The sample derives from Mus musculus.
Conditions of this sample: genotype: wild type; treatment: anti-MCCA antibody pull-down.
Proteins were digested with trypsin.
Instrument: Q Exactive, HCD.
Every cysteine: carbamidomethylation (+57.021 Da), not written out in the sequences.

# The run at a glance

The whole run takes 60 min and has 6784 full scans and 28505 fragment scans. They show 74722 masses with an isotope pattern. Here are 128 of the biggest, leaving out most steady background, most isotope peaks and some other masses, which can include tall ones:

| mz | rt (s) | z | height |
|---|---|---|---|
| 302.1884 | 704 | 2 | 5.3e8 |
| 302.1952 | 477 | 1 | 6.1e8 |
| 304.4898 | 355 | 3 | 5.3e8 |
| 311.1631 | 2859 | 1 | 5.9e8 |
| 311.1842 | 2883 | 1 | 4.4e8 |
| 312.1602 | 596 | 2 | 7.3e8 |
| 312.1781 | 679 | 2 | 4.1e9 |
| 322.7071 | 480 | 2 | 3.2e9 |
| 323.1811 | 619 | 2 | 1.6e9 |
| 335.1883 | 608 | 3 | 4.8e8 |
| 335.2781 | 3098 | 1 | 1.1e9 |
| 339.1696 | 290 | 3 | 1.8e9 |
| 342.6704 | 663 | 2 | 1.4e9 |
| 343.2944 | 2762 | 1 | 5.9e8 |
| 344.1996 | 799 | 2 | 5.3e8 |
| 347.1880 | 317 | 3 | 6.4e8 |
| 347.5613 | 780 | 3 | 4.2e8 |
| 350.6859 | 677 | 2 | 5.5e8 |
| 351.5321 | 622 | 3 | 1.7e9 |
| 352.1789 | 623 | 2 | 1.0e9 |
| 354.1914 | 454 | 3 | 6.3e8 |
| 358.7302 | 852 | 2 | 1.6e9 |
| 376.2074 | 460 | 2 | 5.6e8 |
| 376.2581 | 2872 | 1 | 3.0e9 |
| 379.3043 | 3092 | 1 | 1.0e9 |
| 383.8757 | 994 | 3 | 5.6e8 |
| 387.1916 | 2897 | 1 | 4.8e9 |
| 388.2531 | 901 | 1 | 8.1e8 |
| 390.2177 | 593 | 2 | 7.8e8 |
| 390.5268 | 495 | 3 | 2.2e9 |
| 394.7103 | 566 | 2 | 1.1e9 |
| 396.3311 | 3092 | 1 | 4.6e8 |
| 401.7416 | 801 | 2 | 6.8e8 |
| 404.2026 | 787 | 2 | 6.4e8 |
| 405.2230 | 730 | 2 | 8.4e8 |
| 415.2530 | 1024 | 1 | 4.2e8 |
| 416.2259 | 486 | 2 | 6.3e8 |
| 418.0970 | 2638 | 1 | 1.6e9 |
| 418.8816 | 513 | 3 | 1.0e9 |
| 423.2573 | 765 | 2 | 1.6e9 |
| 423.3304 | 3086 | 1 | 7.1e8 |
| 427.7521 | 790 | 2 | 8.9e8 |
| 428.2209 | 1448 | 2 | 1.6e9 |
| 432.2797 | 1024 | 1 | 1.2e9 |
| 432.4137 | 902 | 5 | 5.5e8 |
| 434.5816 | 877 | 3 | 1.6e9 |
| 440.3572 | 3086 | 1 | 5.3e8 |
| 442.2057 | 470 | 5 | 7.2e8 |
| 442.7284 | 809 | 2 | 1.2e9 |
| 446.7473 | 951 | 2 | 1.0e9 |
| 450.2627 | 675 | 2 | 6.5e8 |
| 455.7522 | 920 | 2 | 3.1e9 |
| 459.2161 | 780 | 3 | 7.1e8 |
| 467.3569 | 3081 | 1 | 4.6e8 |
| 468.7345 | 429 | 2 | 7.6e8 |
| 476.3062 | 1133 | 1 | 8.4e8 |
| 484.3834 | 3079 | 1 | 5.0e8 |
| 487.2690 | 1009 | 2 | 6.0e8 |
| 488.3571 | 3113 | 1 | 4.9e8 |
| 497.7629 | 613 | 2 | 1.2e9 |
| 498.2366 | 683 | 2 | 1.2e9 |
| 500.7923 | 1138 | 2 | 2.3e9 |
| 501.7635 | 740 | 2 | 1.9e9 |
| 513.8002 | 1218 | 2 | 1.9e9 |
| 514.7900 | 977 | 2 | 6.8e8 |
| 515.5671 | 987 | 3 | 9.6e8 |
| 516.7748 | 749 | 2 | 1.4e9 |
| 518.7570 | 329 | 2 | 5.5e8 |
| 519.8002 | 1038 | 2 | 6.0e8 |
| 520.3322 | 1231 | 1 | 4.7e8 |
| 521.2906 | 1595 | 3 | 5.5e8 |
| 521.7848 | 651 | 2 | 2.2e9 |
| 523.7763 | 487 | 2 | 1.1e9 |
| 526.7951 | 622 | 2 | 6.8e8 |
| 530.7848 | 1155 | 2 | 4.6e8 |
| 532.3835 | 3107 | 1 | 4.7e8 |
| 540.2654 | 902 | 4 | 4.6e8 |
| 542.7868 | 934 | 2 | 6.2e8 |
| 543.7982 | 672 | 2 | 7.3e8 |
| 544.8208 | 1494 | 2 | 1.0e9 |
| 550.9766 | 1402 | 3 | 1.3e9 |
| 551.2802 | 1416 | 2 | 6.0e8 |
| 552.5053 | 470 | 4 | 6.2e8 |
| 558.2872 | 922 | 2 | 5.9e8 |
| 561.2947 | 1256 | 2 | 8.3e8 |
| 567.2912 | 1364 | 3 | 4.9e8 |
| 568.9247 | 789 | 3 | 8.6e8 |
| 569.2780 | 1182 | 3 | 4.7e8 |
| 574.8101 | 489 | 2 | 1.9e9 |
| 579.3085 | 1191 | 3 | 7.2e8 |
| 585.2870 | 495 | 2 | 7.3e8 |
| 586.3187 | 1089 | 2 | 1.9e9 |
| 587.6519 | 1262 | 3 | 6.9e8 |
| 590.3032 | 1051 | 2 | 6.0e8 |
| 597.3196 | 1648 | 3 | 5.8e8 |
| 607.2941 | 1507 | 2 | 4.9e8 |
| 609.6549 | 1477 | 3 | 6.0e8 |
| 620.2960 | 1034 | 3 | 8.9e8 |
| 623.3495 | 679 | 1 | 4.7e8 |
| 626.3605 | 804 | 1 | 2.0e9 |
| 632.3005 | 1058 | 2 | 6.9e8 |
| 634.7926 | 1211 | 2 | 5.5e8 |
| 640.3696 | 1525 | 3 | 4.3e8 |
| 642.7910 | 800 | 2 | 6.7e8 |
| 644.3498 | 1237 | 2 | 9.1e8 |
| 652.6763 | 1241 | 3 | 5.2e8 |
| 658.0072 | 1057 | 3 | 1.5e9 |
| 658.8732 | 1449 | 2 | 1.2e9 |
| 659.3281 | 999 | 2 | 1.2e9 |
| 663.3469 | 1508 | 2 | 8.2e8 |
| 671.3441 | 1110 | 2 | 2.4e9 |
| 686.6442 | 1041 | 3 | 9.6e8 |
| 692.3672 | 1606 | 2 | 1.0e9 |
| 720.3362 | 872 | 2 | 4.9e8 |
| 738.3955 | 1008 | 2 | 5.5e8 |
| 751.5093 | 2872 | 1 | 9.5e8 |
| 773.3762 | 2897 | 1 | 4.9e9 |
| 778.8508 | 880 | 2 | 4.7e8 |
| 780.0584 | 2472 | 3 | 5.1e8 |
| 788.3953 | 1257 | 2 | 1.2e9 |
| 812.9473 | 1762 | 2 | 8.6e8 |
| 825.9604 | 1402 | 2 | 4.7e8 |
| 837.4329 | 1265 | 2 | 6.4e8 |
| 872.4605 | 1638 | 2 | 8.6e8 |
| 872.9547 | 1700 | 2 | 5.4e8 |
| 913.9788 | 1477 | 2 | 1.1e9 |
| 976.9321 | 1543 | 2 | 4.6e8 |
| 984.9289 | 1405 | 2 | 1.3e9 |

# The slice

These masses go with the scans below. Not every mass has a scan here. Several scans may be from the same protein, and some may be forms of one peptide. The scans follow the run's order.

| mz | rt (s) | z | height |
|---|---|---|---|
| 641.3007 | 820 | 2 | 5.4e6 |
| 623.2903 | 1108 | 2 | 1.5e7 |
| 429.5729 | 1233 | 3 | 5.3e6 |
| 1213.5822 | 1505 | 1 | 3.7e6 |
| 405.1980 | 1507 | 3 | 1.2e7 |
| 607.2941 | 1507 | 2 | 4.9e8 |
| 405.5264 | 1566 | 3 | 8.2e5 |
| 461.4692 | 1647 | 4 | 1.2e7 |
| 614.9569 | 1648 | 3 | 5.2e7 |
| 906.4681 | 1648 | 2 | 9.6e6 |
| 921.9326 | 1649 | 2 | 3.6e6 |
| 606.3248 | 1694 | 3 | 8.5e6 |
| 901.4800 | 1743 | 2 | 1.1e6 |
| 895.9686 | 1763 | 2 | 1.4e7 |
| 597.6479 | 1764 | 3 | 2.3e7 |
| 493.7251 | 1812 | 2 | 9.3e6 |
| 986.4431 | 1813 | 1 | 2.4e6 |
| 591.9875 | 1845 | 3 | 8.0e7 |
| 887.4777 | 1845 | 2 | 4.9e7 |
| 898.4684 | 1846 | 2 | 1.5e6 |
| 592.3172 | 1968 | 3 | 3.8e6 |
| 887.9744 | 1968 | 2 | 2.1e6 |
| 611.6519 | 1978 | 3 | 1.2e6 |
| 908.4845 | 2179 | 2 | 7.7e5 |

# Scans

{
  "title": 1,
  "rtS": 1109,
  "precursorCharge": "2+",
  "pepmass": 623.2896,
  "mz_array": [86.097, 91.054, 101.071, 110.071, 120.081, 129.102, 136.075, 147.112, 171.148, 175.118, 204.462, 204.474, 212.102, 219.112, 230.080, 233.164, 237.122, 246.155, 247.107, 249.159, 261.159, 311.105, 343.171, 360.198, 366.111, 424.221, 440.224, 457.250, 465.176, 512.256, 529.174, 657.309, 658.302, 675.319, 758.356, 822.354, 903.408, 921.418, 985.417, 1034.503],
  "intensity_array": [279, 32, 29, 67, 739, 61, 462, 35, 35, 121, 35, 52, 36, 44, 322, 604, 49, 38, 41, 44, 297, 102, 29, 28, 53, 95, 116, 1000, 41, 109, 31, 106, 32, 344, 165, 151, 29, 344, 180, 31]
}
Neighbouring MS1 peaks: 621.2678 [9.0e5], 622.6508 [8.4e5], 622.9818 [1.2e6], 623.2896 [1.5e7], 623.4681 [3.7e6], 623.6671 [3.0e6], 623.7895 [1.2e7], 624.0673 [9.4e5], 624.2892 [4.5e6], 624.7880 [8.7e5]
Explained peaks:
y1 +R: 175.118
y2 +A: 246.155
y3 +N: 360.198
y4 +P: 457.250
y5 +W(diox): 675.319
y6 +M(ox): 822.354
y7 +Y: 985.417
b2 +FL: 261.159
b3 +Y: 424.221
y3-NH3: 343.171
y4-NH3: 440.224
y6-CH4SO: 758.356
y7-CH4SO: 921.418
y8-CH4SO: 1034.503
a2: 233.164
int. PN: 212.102
int. YM(ox): 311.105
int. M(ox)W(diox): 366.111
int. YM(ox)W(diox): 529.174
immonium L/I: 86.097
immonium F: 120.081
immonium Y: 136.075
Peptide call: FLYM(ox)W(diox)PNAR
Reliability: 0.90
From: Methylcrotonoyl-CoA carboxylase beta chain, mitochondrial (Mccc2, Q3ULD5)

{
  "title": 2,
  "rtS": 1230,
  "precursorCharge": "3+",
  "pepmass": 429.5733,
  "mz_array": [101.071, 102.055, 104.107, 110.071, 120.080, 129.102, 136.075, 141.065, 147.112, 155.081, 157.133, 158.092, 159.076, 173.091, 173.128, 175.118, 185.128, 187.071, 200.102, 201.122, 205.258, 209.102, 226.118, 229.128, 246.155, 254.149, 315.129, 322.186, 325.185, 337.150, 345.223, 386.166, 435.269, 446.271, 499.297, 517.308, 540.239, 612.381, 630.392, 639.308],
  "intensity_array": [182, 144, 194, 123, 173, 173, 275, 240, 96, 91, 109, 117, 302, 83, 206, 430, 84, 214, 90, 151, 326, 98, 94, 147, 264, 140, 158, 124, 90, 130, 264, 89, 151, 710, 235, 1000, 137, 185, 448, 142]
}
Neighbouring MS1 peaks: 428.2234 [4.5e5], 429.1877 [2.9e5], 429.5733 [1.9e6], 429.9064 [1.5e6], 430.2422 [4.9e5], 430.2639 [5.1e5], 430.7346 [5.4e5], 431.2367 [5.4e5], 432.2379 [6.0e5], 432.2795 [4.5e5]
Explained peaks:
y1 +R: 175.118
y2 +A: 246.155
y3 +V: 345.223
y4 +T: 446.271
y5 +A: 517.308
y6 +L: 630.392
b2 +GE: 187.071
b3 +Q: 315.129
b4 +A: 386.166
y1-NH3: 158.092
y2-NH3: 229.128
y5-H2O: 499.297
y6-H2O: 612.381
b6-H2O: 540.239
b7-H2O: 639.308
a2: 159.076
int. AT-H2O: 155.081
int. LA-CO: 157.133
int. AT: 173.091
int. TV-CO: 173.128
int. LA: 185.128
int. QA: 200.102
int. TV: 201.122
immonium Q: 101.071
immonium E: 102.055
Peptide call: GEQAATVLATVAR
Reliability: 0.99
From: Methylcrotonoyl-CoA carboxylase beta chain, mitochondrial (Mccc2, Q3ULD5)

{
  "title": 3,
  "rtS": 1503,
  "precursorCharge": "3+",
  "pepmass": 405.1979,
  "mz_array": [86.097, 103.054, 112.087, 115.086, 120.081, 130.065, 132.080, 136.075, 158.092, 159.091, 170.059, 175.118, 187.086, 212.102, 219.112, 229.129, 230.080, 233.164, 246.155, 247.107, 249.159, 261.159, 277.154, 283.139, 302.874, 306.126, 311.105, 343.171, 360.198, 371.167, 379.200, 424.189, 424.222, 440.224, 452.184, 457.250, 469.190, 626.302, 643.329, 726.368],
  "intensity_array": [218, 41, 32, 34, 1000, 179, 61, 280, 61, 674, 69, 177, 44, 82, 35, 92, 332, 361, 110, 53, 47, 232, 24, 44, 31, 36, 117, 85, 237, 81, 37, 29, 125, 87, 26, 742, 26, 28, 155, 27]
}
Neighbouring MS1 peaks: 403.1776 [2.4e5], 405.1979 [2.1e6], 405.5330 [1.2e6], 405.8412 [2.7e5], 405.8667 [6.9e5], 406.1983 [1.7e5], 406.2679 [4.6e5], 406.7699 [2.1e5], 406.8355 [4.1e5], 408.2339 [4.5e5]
Against scan 1, the neutral mass is about 31.99 Da lighter. Recurring here: scan 1's b2, b3, y1, y2, y3 and y4. Shifted by that mass: that scan's y5 to 643.329.
Explained peaks:
y1 +R: 175.118
y2 +A: 246.155
y3 +N: 360.198
y4 +P: 457.250
y4++: 229.129
y5 +W: 643.329
b2 +FL: 261.159
b3 +Y: 424.222
y1-NH3: 158.092
y3-NH3: 343.171
y4-NH3: 440.224
y5-NH3: 626.302
y6-CH4SO: 726.368
a2: 233.164
int. PN: 212.102
int. LY-CO: 249.159
int. LY: 277.154
int. PNA: 283.139
int. YM(ox): 311.105
int. LYM(ox): 424.189
immonium L/I: 86.097
immonium R-NH3: 112.087
immonium F: 120.081
immonium Y: 136.075
immonium W: 159.091
Peptide call: FLYM(ox)WPNAR
Reliability: 0.99
From: Methylcrotonoyl-CoA carboxylase beta chain, mitochondrial (Mccc2, Q3ULD5)

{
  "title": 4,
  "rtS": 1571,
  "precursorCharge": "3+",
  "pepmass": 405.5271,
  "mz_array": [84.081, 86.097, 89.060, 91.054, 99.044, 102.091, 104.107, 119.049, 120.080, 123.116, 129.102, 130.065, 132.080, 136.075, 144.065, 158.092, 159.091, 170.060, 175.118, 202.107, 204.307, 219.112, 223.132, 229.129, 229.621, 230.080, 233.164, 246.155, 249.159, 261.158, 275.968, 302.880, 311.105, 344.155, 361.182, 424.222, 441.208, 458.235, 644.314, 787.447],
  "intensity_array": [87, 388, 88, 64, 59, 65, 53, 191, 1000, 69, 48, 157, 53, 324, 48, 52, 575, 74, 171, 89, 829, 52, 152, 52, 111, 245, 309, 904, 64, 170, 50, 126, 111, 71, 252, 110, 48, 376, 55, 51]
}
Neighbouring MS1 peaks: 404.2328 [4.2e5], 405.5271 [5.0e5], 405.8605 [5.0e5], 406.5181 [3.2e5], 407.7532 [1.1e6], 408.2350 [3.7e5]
Against scan 3, this peptide measures about 0.99 Da heavier. The peaks in common include scan 3's b2, b3, y1 and y2. Moved by the same mass, divided by the ion's charge: scan 3's y3 to 361.182, y4 to 458.235, y4++ to 229.621, y5 to 644.314.
Explained peaks:
y1 +R: 175.118
y2 +A: 246.155
y3 +N(deam): 361.182
y4 +P: 458.235
y4++: 229.621
y5 +W: 644.314
b2 +FL: 261.158
b3 +Y: 424.222
y1-NH3: 158.092
y2-NH3: 229.129
y3-NH3: 344.155
y4-NH3: 441.208
a2: 233.164
int. YM(ox): 311.105
immonium L/I: 86.097
immonium F: 120.080
immonium Y: 136.075
immonium W: 159.091
Peptide call: FLYM(ox)WPN(deam)AR
Reliability: 0.95
From: Methylcrotonoyl-CoA carboxylase beta chain, mitochondrial (Mccc2, Q3ULD5)

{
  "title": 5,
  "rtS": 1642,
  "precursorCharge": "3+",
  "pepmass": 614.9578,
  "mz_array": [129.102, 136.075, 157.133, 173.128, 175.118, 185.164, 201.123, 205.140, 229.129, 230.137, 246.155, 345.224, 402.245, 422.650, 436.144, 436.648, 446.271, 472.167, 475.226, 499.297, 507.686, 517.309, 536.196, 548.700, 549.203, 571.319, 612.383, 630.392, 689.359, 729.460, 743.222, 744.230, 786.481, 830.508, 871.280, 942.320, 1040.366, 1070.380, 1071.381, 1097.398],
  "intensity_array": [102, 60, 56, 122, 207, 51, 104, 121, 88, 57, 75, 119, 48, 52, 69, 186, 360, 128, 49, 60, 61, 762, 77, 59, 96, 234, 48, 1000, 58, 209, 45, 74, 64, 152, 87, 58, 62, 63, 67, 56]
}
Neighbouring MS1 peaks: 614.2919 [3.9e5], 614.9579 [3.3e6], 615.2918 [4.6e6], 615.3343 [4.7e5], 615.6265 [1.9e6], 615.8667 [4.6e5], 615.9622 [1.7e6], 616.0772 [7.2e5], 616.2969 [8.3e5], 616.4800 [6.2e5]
Against scan 2, this peptide measures about 556.15 Da heavier. Shared peaks include that scan's y1, y2, y3, y4, y5 and y6. Shifted by that mass: that scan's b2 to 743.222 (b7 here), b3 to 871.280 (b8 here), b4 to 942.320 (b9 here).
Explained peaks:
y1 +R: 175.118
y2 +A: 246.155
y3 +V: 345.224
y4 +T: 446.271
y5 +A: 517.309
y6 +L: 630.392
y7 +V: 729.460
y8 +T: 830.508
b2 +IS: 201.123
b7: 743.222
b8 +Q: 871.280
b9 +A: 942.320
y2-NH3: 229.129
y5-H2O: 499.297
y6-H2O: 612.383
a2: 173.128
Peptide call: ISVM(ox)GGEQAATVLATVAR + an iron(III) ion in place of three protons (+52.911 Da) (site open)
Reliability: 0.90
From: Methylcrotonoyl-CoA carboxylase beta chain, mitochondrial (Mccc2, Q3ULD5)

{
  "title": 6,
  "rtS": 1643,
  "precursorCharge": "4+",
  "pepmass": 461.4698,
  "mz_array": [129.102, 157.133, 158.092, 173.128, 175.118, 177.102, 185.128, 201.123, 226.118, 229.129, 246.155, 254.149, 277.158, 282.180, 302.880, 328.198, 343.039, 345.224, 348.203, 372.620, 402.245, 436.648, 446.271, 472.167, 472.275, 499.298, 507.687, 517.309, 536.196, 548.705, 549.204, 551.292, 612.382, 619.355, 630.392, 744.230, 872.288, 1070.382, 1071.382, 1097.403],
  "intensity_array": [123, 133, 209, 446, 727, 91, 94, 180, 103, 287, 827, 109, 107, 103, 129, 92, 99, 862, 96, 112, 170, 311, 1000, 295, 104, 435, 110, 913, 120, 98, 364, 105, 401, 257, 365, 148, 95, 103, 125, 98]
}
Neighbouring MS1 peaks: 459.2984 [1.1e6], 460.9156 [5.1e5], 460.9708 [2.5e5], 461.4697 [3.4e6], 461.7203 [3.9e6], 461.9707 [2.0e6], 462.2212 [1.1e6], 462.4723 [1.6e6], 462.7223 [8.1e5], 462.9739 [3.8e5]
Explained peaks:
y1 +R: 175.118
y2 +A: 246.155
y3 +V: 345.224
y4 +T: 446.271
y5 +A: 517.309
y6 +L: 630.392
b2 +IS: 201.123
y1-NH3: 158.092
y2-NH3: 229.129
y3-NH3: 328.198
y5-H2O: 499.298
y6-H2O: 612.382
b3-H2O: 282.180
a2: 173.128
int. LA-CO: 157.133
int. LA: 185.128
Peptide call: ISVM(ox)GGEQAATVLATVAR plus an iron(III) ion in place of three protons (+52.911 Da), site not determined
Reliability: 0.40
From: Methylcrotonoyl-CoA carboxylase beta chain, mitochondrial (Mccc2, Q3ULD5), if the peptide is right

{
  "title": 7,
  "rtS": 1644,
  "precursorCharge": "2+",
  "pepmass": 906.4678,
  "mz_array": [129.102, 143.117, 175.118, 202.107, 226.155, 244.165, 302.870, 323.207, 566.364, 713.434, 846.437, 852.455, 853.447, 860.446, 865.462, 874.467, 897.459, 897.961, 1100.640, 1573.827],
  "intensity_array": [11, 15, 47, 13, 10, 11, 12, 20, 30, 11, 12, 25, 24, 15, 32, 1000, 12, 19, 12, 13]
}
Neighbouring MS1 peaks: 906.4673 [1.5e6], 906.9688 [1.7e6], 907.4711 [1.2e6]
Explained peaks:
y1 +R: 175.118
y11: 1100.640
b17-CH4SO: 1573.827
p-CH4SO++: 874.467
p-H2O++: 897.459
p-NH3++: 897.961
Peptide call: ISVM(ox)GGEQAATVLATVAR and a sodium ion in place of a proton (+21.982 Da), position not fixed by the fragments
Reliability: 0.40
From: Methylcrotonoyl-CoA carboxylase beta chain, mitochondrial (Mccc2, Q3ULD5), if the peptide is right

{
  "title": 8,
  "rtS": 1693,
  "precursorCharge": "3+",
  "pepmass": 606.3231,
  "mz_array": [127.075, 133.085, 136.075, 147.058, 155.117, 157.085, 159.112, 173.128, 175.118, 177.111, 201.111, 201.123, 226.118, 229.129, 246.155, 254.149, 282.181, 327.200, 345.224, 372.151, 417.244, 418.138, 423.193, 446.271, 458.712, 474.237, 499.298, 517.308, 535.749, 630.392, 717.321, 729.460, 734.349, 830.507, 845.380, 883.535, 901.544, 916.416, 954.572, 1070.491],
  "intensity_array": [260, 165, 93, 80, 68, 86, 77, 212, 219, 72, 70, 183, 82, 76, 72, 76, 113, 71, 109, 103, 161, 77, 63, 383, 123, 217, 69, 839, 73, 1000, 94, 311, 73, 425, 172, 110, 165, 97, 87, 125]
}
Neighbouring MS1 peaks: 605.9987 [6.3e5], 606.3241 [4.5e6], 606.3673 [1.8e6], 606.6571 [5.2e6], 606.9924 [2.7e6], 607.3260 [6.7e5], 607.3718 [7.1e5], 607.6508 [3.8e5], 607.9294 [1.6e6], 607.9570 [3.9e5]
Explained peaks:
y1 +R: 175.118
y2 +A: 246.155
y3 +V: 345.224
y4 +T: 446.271
y5 +A: 517.308
y6 +L: 630.392
y7 +V: 729.460
y8 +T: 830.507
y9 +A: 901.544
b4: 474.237
b7 +GGE: 717.321
b8 +Q: 845.380
b9 +A: 916.416
y2-NH3: 229.129
y5-H2O: 499.298
y9-H2O: 883.535
y10-H2O: 954.572
b2-H2O: 226.118
b11-H2O: 1070.491
int. TV-CO: 173.128
int. TV: 201.123
int. GGEQ: 372.151
Peptide call: (carb)-ISVMGGEQAATVLATVAR
Reliability: 0.30
From: Methylcrotonoyl-CoA carboxylase beta chain, mitochondrial (Mccc2, Q3ULD5), if the peptide is right

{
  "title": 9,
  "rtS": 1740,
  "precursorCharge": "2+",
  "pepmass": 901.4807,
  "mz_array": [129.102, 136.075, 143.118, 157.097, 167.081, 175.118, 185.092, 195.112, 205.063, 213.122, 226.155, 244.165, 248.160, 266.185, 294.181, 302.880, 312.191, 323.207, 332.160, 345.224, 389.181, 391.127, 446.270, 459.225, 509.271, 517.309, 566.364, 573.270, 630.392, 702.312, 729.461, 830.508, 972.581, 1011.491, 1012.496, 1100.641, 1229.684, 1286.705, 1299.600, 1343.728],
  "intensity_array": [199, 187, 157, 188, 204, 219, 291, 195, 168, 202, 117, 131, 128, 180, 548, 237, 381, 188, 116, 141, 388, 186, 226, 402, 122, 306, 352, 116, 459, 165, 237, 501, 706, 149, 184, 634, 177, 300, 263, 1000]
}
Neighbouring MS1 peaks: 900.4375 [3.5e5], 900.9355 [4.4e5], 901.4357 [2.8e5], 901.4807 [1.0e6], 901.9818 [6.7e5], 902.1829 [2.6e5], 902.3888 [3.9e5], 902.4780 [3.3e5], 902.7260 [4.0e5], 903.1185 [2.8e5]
Against scan 2, this peptide measures about 515.25 Da heavier. The peaks in common include that scan's y1, y3, y4, y5 and y6. Shifted by that mass: scan 2's b2 to 702.312 (b7 here).
Explained peaks:
y1 +R: 175.118
y3 +VA: 345.224
y4 +T: 446.270
y5 +A: 517.309
y6 +L: 630.392
y7 +V: 729.461
y8 +T: 830.508
y10 +AA: 972.581
y11 +Q: 1100.641
y12 +E: 1229.684
y13 +G: 1286.705
y14 +G: 1343.728
b4: 459.225
b6 +GG: 573.270
b7 +E: 702.312
Peptide call: (fo)-ISVMGGEQAATVLATVAR
Reliability: 0.80
From: Methylcrotonoyl-CoA carboxylase beta chain, mitochondrial (Mccc2, Q3ULD5), if the peptide is right

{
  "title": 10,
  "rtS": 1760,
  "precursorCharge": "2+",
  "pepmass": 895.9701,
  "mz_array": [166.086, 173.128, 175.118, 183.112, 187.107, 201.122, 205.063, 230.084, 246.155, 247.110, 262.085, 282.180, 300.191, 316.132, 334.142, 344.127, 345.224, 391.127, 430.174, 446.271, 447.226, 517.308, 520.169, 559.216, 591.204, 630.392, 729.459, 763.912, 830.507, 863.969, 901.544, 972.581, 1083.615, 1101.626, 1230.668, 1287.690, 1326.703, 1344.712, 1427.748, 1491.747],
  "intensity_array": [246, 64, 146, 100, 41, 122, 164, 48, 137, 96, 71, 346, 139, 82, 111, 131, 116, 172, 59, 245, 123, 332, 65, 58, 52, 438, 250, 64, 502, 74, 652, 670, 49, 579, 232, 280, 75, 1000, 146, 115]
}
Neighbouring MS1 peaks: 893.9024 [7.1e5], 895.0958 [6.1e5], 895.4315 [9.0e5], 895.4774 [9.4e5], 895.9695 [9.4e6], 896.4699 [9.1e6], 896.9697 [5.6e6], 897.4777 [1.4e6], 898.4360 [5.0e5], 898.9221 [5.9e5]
Compared with scan 5, this peptide measures about 51.93 Da lighter. The peaks in common include that scan's y1, y2, y3, y4, y5, y6, y7 and y8.
Explained peaks:
y1 +R: 175.118
y2 +A: 246.155
y3 +V: 345.224
y4 +T: 446.271
y5 +A: 517.308
y6 +L: 630.392
y7 +V: 729.459
y8 +T: 830.507
y9 +A: 901.544
y10 +A: 972.581
y11 +Q(deam): 1101.626
y12 +E: 1230.668
y13 +G: 1287.690
y14 +G: 1344.712
y15 +M(ox): 1491.747
b2 +IS: 201.122
b3 +V: 300.191
b4 +M(ox): 447.226
y11-H2O: 1083.615
y14-H2O: 1326.703
y15-CH4SO: 1427.748
b2-H2O: 183.112
b3-H2O: 282.180
a2: 173.128
p-CH4SO++: 863.969
int. SV: 187.107
int. M(ox)G: 205.063
int. VM(ox): 247.110
int. M(ox)GG: 262.085
int. SVM(ox)-H2O: 316.132
int. SVM(ox): 334.142
int. M(ox)GGE: 391.127
Peptide call: ISVM(ox)GGEQ(deam)AATVLATVAR
Reliability: 0.99
From: Methylcrotonoyl-CoA carboxylase beta chain, mitochondrial (Mccc2, Q3ULD5)

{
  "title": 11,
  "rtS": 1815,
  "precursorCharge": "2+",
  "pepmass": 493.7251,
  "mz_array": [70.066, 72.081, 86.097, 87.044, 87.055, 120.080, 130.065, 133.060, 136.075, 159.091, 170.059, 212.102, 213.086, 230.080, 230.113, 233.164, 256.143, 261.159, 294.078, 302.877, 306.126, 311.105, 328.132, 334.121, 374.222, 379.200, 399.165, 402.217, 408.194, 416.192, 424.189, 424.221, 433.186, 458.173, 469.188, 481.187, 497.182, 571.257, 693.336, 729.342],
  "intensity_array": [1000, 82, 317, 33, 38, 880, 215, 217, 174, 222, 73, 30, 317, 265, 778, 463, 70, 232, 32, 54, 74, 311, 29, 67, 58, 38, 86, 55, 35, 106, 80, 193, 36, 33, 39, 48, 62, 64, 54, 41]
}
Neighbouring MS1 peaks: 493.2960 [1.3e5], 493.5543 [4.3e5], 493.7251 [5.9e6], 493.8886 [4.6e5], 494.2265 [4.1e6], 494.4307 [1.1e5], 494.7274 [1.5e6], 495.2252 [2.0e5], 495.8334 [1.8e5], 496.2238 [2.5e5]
Relative to scan 3, this peptide measures about 227.14 Da lighter. Recurring here: scan 3's b2 and b3. Shifted by that mass: that scan's y3 to 133.060 (y1 here), y4 to 230.113 (y2 here), y5 to 416.192 (y3 here).
Explained peaks:
y1 +N: 133.060
y2 +P: 230.113
y3 +W: 416.192
b2 +FL: 261.159
b3 +Y: 424.221
b4 +M(ox): 571.257
y2-H2O: 212.102
y2-NH3: 213.086
y3-NH3: 399.165
b5-CH4SO: 693.336
a2: 233.164
int. M(ox)W-CO: 306.126
int. YM(ox): 311.105
int. M(ox)W: 334.121
int. LYM(ox): 424.189
int. YM(ox)W: 497.182
immonium P: 70.066
immonium L/I: 86.097
immonium N: 87.055
immonium F: 120.080
immonium Y: 136.075
immonium W: 159.091
Peptide call: FLYM(ox)WPN
Reliability: 0.99
From: Methylcrotonoyl-CoA carboxylase beta chain, mitochondrial (Mccc2, Q3ULD5)

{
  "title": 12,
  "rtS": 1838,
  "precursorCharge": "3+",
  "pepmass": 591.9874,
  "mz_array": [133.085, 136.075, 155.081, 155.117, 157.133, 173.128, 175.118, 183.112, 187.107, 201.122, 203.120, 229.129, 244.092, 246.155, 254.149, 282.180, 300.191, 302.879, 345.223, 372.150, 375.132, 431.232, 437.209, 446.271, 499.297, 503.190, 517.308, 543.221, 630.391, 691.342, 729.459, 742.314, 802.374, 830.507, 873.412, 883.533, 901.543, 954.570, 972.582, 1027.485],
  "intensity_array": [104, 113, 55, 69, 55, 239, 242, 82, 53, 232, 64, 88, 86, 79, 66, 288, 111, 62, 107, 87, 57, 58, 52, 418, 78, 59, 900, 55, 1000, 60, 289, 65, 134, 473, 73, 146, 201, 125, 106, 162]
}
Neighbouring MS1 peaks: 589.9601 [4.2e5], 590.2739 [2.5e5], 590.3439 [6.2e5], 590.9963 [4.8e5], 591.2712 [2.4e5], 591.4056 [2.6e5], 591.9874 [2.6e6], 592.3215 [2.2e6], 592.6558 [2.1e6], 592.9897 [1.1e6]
Against scan 2, the neutral mass is about 487.24 Da heavier. Recurring here: scan 2's y1, y2, y3, y4, y5 and y6. Moved by the same mass: that scan's b3 to 802.374 (b8 here), b4 to 873.412 (b9 here).
Explained peaks:
y1 +R: 175.118
y2 +A: 246.155
y3 +V: 345.223
y4 +T: 446.271
y5 +A: 517.308
y6 +L: 630.391
y7 +V: 729.459
y8 +T: 830.507
y9 +A: 901.543
y10 +A: 972.582
b2 +IS: 201.122
b3 +V: 300.191
b4 +M: 431.232
b8: 802.374
b9 +A: 873.412
y2-NH3: 229.129
y5-H2O: 499.297
y9-H2O: 883.533
y10-H2O: 954.570
b2-H2O: 183.112
b3-H2O: 282.180
b11-H2O: 1027.485
a2: 173.128
int. SV: 187.107
int. GGE: 244.092
int. GGEQ: 372.150
int. MGGE: 375.132
Peptide call: ISVMGGEQAATVLATVAR
Reliability: 0.99
From: Methylcrotonoyl-CoA carboxylase beta chain, mitochondrial (Mccc2, Q3ULD5)

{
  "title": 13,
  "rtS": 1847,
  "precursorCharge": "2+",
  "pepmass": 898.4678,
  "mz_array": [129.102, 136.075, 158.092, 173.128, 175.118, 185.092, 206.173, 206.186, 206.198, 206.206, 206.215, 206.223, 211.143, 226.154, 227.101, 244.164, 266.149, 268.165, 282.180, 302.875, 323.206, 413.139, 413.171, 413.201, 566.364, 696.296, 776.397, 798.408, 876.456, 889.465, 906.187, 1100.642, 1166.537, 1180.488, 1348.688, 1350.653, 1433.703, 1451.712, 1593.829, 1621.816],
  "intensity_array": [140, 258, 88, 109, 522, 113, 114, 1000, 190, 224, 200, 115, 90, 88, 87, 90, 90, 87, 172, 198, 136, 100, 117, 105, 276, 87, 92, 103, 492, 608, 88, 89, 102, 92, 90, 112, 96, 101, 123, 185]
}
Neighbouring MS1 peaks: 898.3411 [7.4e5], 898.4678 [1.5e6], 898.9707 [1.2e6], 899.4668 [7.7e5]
Explained peaks:
y1 +R: 175.118
y11: 1100.642
y16++: 798.408
b7: 696.296
b12: 1166.537
b14 +LA: 1350.653
b15 +T: 1451.712
b17 +VA: 1621.816
y1-NH3: 158.092
y14-NH3: 1348.688
b3-H2O: 282.180
b15-H2O: 1433.703
a2: 173.128
a17: 1593.829
p-H2O++: 889.465
Peptide call: ISVMGGEQAATVLATVAR with a sodium ion in place of a proton (+21.982 Da) (unlocalised)
Reliability: 0.40
From: Methylcrotonoyl-CoA carboxylase beta chain, mitochondrial (Mccc2, Q3ULD5), if the peptide is right

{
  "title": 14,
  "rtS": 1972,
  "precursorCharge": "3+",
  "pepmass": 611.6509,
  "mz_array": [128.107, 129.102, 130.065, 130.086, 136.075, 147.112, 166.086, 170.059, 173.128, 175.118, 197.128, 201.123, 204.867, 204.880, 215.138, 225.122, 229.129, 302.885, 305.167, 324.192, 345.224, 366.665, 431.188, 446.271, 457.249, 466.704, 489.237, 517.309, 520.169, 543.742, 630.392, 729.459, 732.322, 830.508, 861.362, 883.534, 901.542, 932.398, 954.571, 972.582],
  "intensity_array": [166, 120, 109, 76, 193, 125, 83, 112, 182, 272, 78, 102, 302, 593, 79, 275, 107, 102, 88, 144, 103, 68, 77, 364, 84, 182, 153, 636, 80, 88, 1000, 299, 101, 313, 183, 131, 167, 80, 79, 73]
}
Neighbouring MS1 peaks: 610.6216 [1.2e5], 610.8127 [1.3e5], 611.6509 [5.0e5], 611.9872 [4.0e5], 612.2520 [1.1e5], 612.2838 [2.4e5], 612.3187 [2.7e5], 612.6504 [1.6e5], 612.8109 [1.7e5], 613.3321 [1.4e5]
Explained peaks:
y1 +R: 175.118
y3 +VA: 345.224
y4 +T: 446.271
y5 +A: 517.309
y6 +L: 630.392
y7 +V: 729.459
y8 +T: 830.508
y9 +A: 901.542
y10 +A: 972.582
y2-NH3: 229.129
y9-H2O: 883.534
y10-H2O: 954.571
a1: 129.102
int. TV-CO: 173.128
int. TV: 201.123
Peptide call: (carb)-ISVM(ox)GGEQAATVLATVAR
Reliability: 0.25
From: Methylcrotonoyl-CoA carboxylase beta chain, mitochondrial (Mccc2, Q3ULD5), if the peptide is right

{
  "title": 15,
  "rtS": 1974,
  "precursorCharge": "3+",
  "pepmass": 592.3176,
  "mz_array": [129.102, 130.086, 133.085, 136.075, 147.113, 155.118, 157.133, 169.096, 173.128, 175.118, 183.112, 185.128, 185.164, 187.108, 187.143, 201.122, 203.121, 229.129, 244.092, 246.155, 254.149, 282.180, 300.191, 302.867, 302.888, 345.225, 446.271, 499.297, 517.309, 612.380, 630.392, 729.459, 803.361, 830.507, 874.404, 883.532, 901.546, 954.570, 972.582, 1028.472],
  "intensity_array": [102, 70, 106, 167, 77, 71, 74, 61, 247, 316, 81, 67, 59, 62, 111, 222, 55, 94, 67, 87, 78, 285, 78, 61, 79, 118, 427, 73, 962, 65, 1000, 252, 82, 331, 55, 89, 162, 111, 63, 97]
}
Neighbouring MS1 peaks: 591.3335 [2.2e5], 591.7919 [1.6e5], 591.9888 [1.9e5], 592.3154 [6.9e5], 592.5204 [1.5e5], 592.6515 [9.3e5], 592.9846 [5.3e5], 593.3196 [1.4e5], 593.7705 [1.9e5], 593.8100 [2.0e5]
Compared with scan 12, this peptide measures about 0.99 Da heavier. The peaks in common include that scan's y3, y4, y5, y6, y7, y8, y9 and y10. Moved by the same mass: scan 12's b8 to 803.361, b9 to 874.404.
Explained peaks:
y1 +R: 175.118
y2 +A: 246.155
y3 +V: 345.225
y4 +T: 446.271
y5 +A: 517.309
y6 +L: 630.392
y7 +V: 729.459
y8 +T: 830.507
y9 +A: 901.546
y10 +A: 972.582
b2 +IS: 201.122
b3 +V: 300.191
b8: 803.361
b9 +A: 874.404
y2-NH3: 229.129
y5-H2O: 499.297
y6-H2O: 612.380
y9-H2O: 883.532
y10-H2O: 954.570
b2-H2O: 183.112
b3-H2O: 282.180
b11-H2O: 1028.472
a2: 173.128
int. LA-CO: 157.133
int. SV-H2O: 169.096
int. LA: 185.128
int. SV: 187.108
int. GGE: 244.092
Peptide call: ISVMGGEQ(deam)AATVLATVAR
Reliability: 0.90
From: Methylcrotonoyl-CoA carboxylase beta chain, mitochondrial (Mccc2, Q3ULD5)

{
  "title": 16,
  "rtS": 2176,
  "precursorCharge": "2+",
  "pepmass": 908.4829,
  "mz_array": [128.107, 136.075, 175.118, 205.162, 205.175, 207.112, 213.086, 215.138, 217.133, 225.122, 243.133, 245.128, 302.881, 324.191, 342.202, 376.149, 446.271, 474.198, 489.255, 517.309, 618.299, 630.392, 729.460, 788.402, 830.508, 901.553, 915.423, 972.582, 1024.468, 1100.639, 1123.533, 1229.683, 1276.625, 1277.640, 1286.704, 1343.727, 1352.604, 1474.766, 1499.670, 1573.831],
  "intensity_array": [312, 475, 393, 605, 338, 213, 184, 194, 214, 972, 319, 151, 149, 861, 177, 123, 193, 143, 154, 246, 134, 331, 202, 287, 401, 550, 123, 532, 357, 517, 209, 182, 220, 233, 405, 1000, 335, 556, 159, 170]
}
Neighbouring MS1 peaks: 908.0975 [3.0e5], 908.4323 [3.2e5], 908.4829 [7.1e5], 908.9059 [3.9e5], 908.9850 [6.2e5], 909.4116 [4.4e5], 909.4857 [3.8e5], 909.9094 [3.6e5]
Against scan 12, the neutral mass is about 42.01 Da heavier. Recurring here: scan 12's y1, y4, y5, y6, y7, y8, y9 and y10. Moved by the same mass: scan 12's b2 to 243.133, b3 to 342.202, b9 to 915.423.
Explained peaks:
y1 +R: 175.118
y4 +TVA: 446.271
y5 +A: 517.309
y6 +L: 630.392
y7 +V: 729.460
y8 +T: 830.508
y9 +A: 901.553
y10 +A: 972.582
y11 +Q: 1100.639
y12 +E: 1229.683
y13 +G: 1286.704
y14 +G: 1343.727
y15 +M: 1474.766
y16 +V: 1573.831
b2 +(ac)-IS: 243.133
b3 +V: 342.202
b9: 915.423
b2-H2O: 225.122
b3-H2O: 324.191
a1: 128.107
a2: 215.138
Peptide call: (ac)-ISVMGGEQAATVLATVAR
Reliability: 0.75
From: Methylcrotonoyl-CoA carboxylase beta chain, mitochondrial (Mccc2, Q3ULD5), if the peptide is right

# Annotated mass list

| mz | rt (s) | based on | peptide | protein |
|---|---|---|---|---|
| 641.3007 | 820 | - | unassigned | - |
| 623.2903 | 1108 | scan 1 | FLYM(ox)W(diox)PNAR | Mccc2 |
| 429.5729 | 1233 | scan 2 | GEQAATVLATVAR | Mccc2 |
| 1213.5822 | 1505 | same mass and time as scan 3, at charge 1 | FLYM(ox)WPNAR | Mccc2 |
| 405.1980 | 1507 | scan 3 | FLYM(ox)WPNAR | Mccc2 |
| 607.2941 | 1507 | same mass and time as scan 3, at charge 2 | FLYM(ox)WPNAR | Mccc2 |
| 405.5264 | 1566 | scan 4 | FLYM(ox)WPN(deam)AR | Mccc2 |
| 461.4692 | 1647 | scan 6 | ISVM(ox)GGEQAATVLATVAR with an iron(III) ion in place of three protons (+52.911 Da) (unlocalised) (only a guess) | Mccc2, if the peptide is right |
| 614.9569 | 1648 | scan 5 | ISVM(ox)GGEQAATVLATVAR + an iron(III) ion in place of three protons (+52.911 Da) (site open) | Mccc2 |
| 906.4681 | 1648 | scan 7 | ISVM(ox)GGEQAATVLATVAR with a sodium ion in place of a proton (+21.982 Da); the site is not settled (only a guess) | Mccc2, if the peptide is right |
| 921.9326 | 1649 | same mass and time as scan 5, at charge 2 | ISVM(ox)GGEQAATVLATVAR + an iron(III) ion in place of three protons (+52.911 Da) (site open) | Mccc2 |
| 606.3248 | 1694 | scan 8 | (carb)-ISVMGGEQAATVLATVAR (only a guess) | Mccc2, if the peptide is right |
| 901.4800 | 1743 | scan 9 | (fo)-ISVMGGEQAATVLATVAR (uncertain) | Mccc2, if the peptide is right |
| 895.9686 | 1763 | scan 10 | ISVM(ox)GGEQ(deam)AATVLATVAR | Mccc2 |
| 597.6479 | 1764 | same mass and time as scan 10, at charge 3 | ISVM(ox)GGEQ(deam)AATVLATVAR | Mccc2 |
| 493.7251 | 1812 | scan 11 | FLYM(ox)WPN | Mccc2 |
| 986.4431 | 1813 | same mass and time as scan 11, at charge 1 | FLYM(ox)WPN | Mccc2 |
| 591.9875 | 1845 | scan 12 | ISVMGGEQAATVLATVAR | Mccc2 |
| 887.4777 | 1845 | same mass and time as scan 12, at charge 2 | ISVMGGEQAATVLATVAR | Mccc2 |
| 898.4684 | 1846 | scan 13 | ISVMGGEQAATVLATVAR plus a sodium ion in place of a proton (+21.982 Da), site not determined (only a guess) | Mccc2, if the peptide is right |
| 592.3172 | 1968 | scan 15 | ISVMGGEQ(deam)AATVLATVAR | Mccc2 |
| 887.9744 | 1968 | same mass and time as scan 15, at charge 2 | ISVMGGEQ(deam)AATVLATVAR | Mccc2 |
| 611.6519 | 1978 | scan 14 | (carb)-ISVM(ox)GGEQAATVLATVAR (only a guess) | Mccc2, if the peptide is right |
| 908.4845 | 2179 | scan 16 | (ac)-ISVMGGEQAATVLATVAR (uncertain) | Mccc2, if the peptide is right |

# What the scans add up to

- Scans 1, 2, 3, 4, 5, 10, 11, 12 and 15: 4 peptides of Methylcrotonoyl-CoA carboxylase beta chain, mitochondrial (Mccc2, Q3ULD5). These scans cover residues 461-487 of its 563 residues. Scans 6, 7, 8, 9, 13, 14 and 16 may belong here too.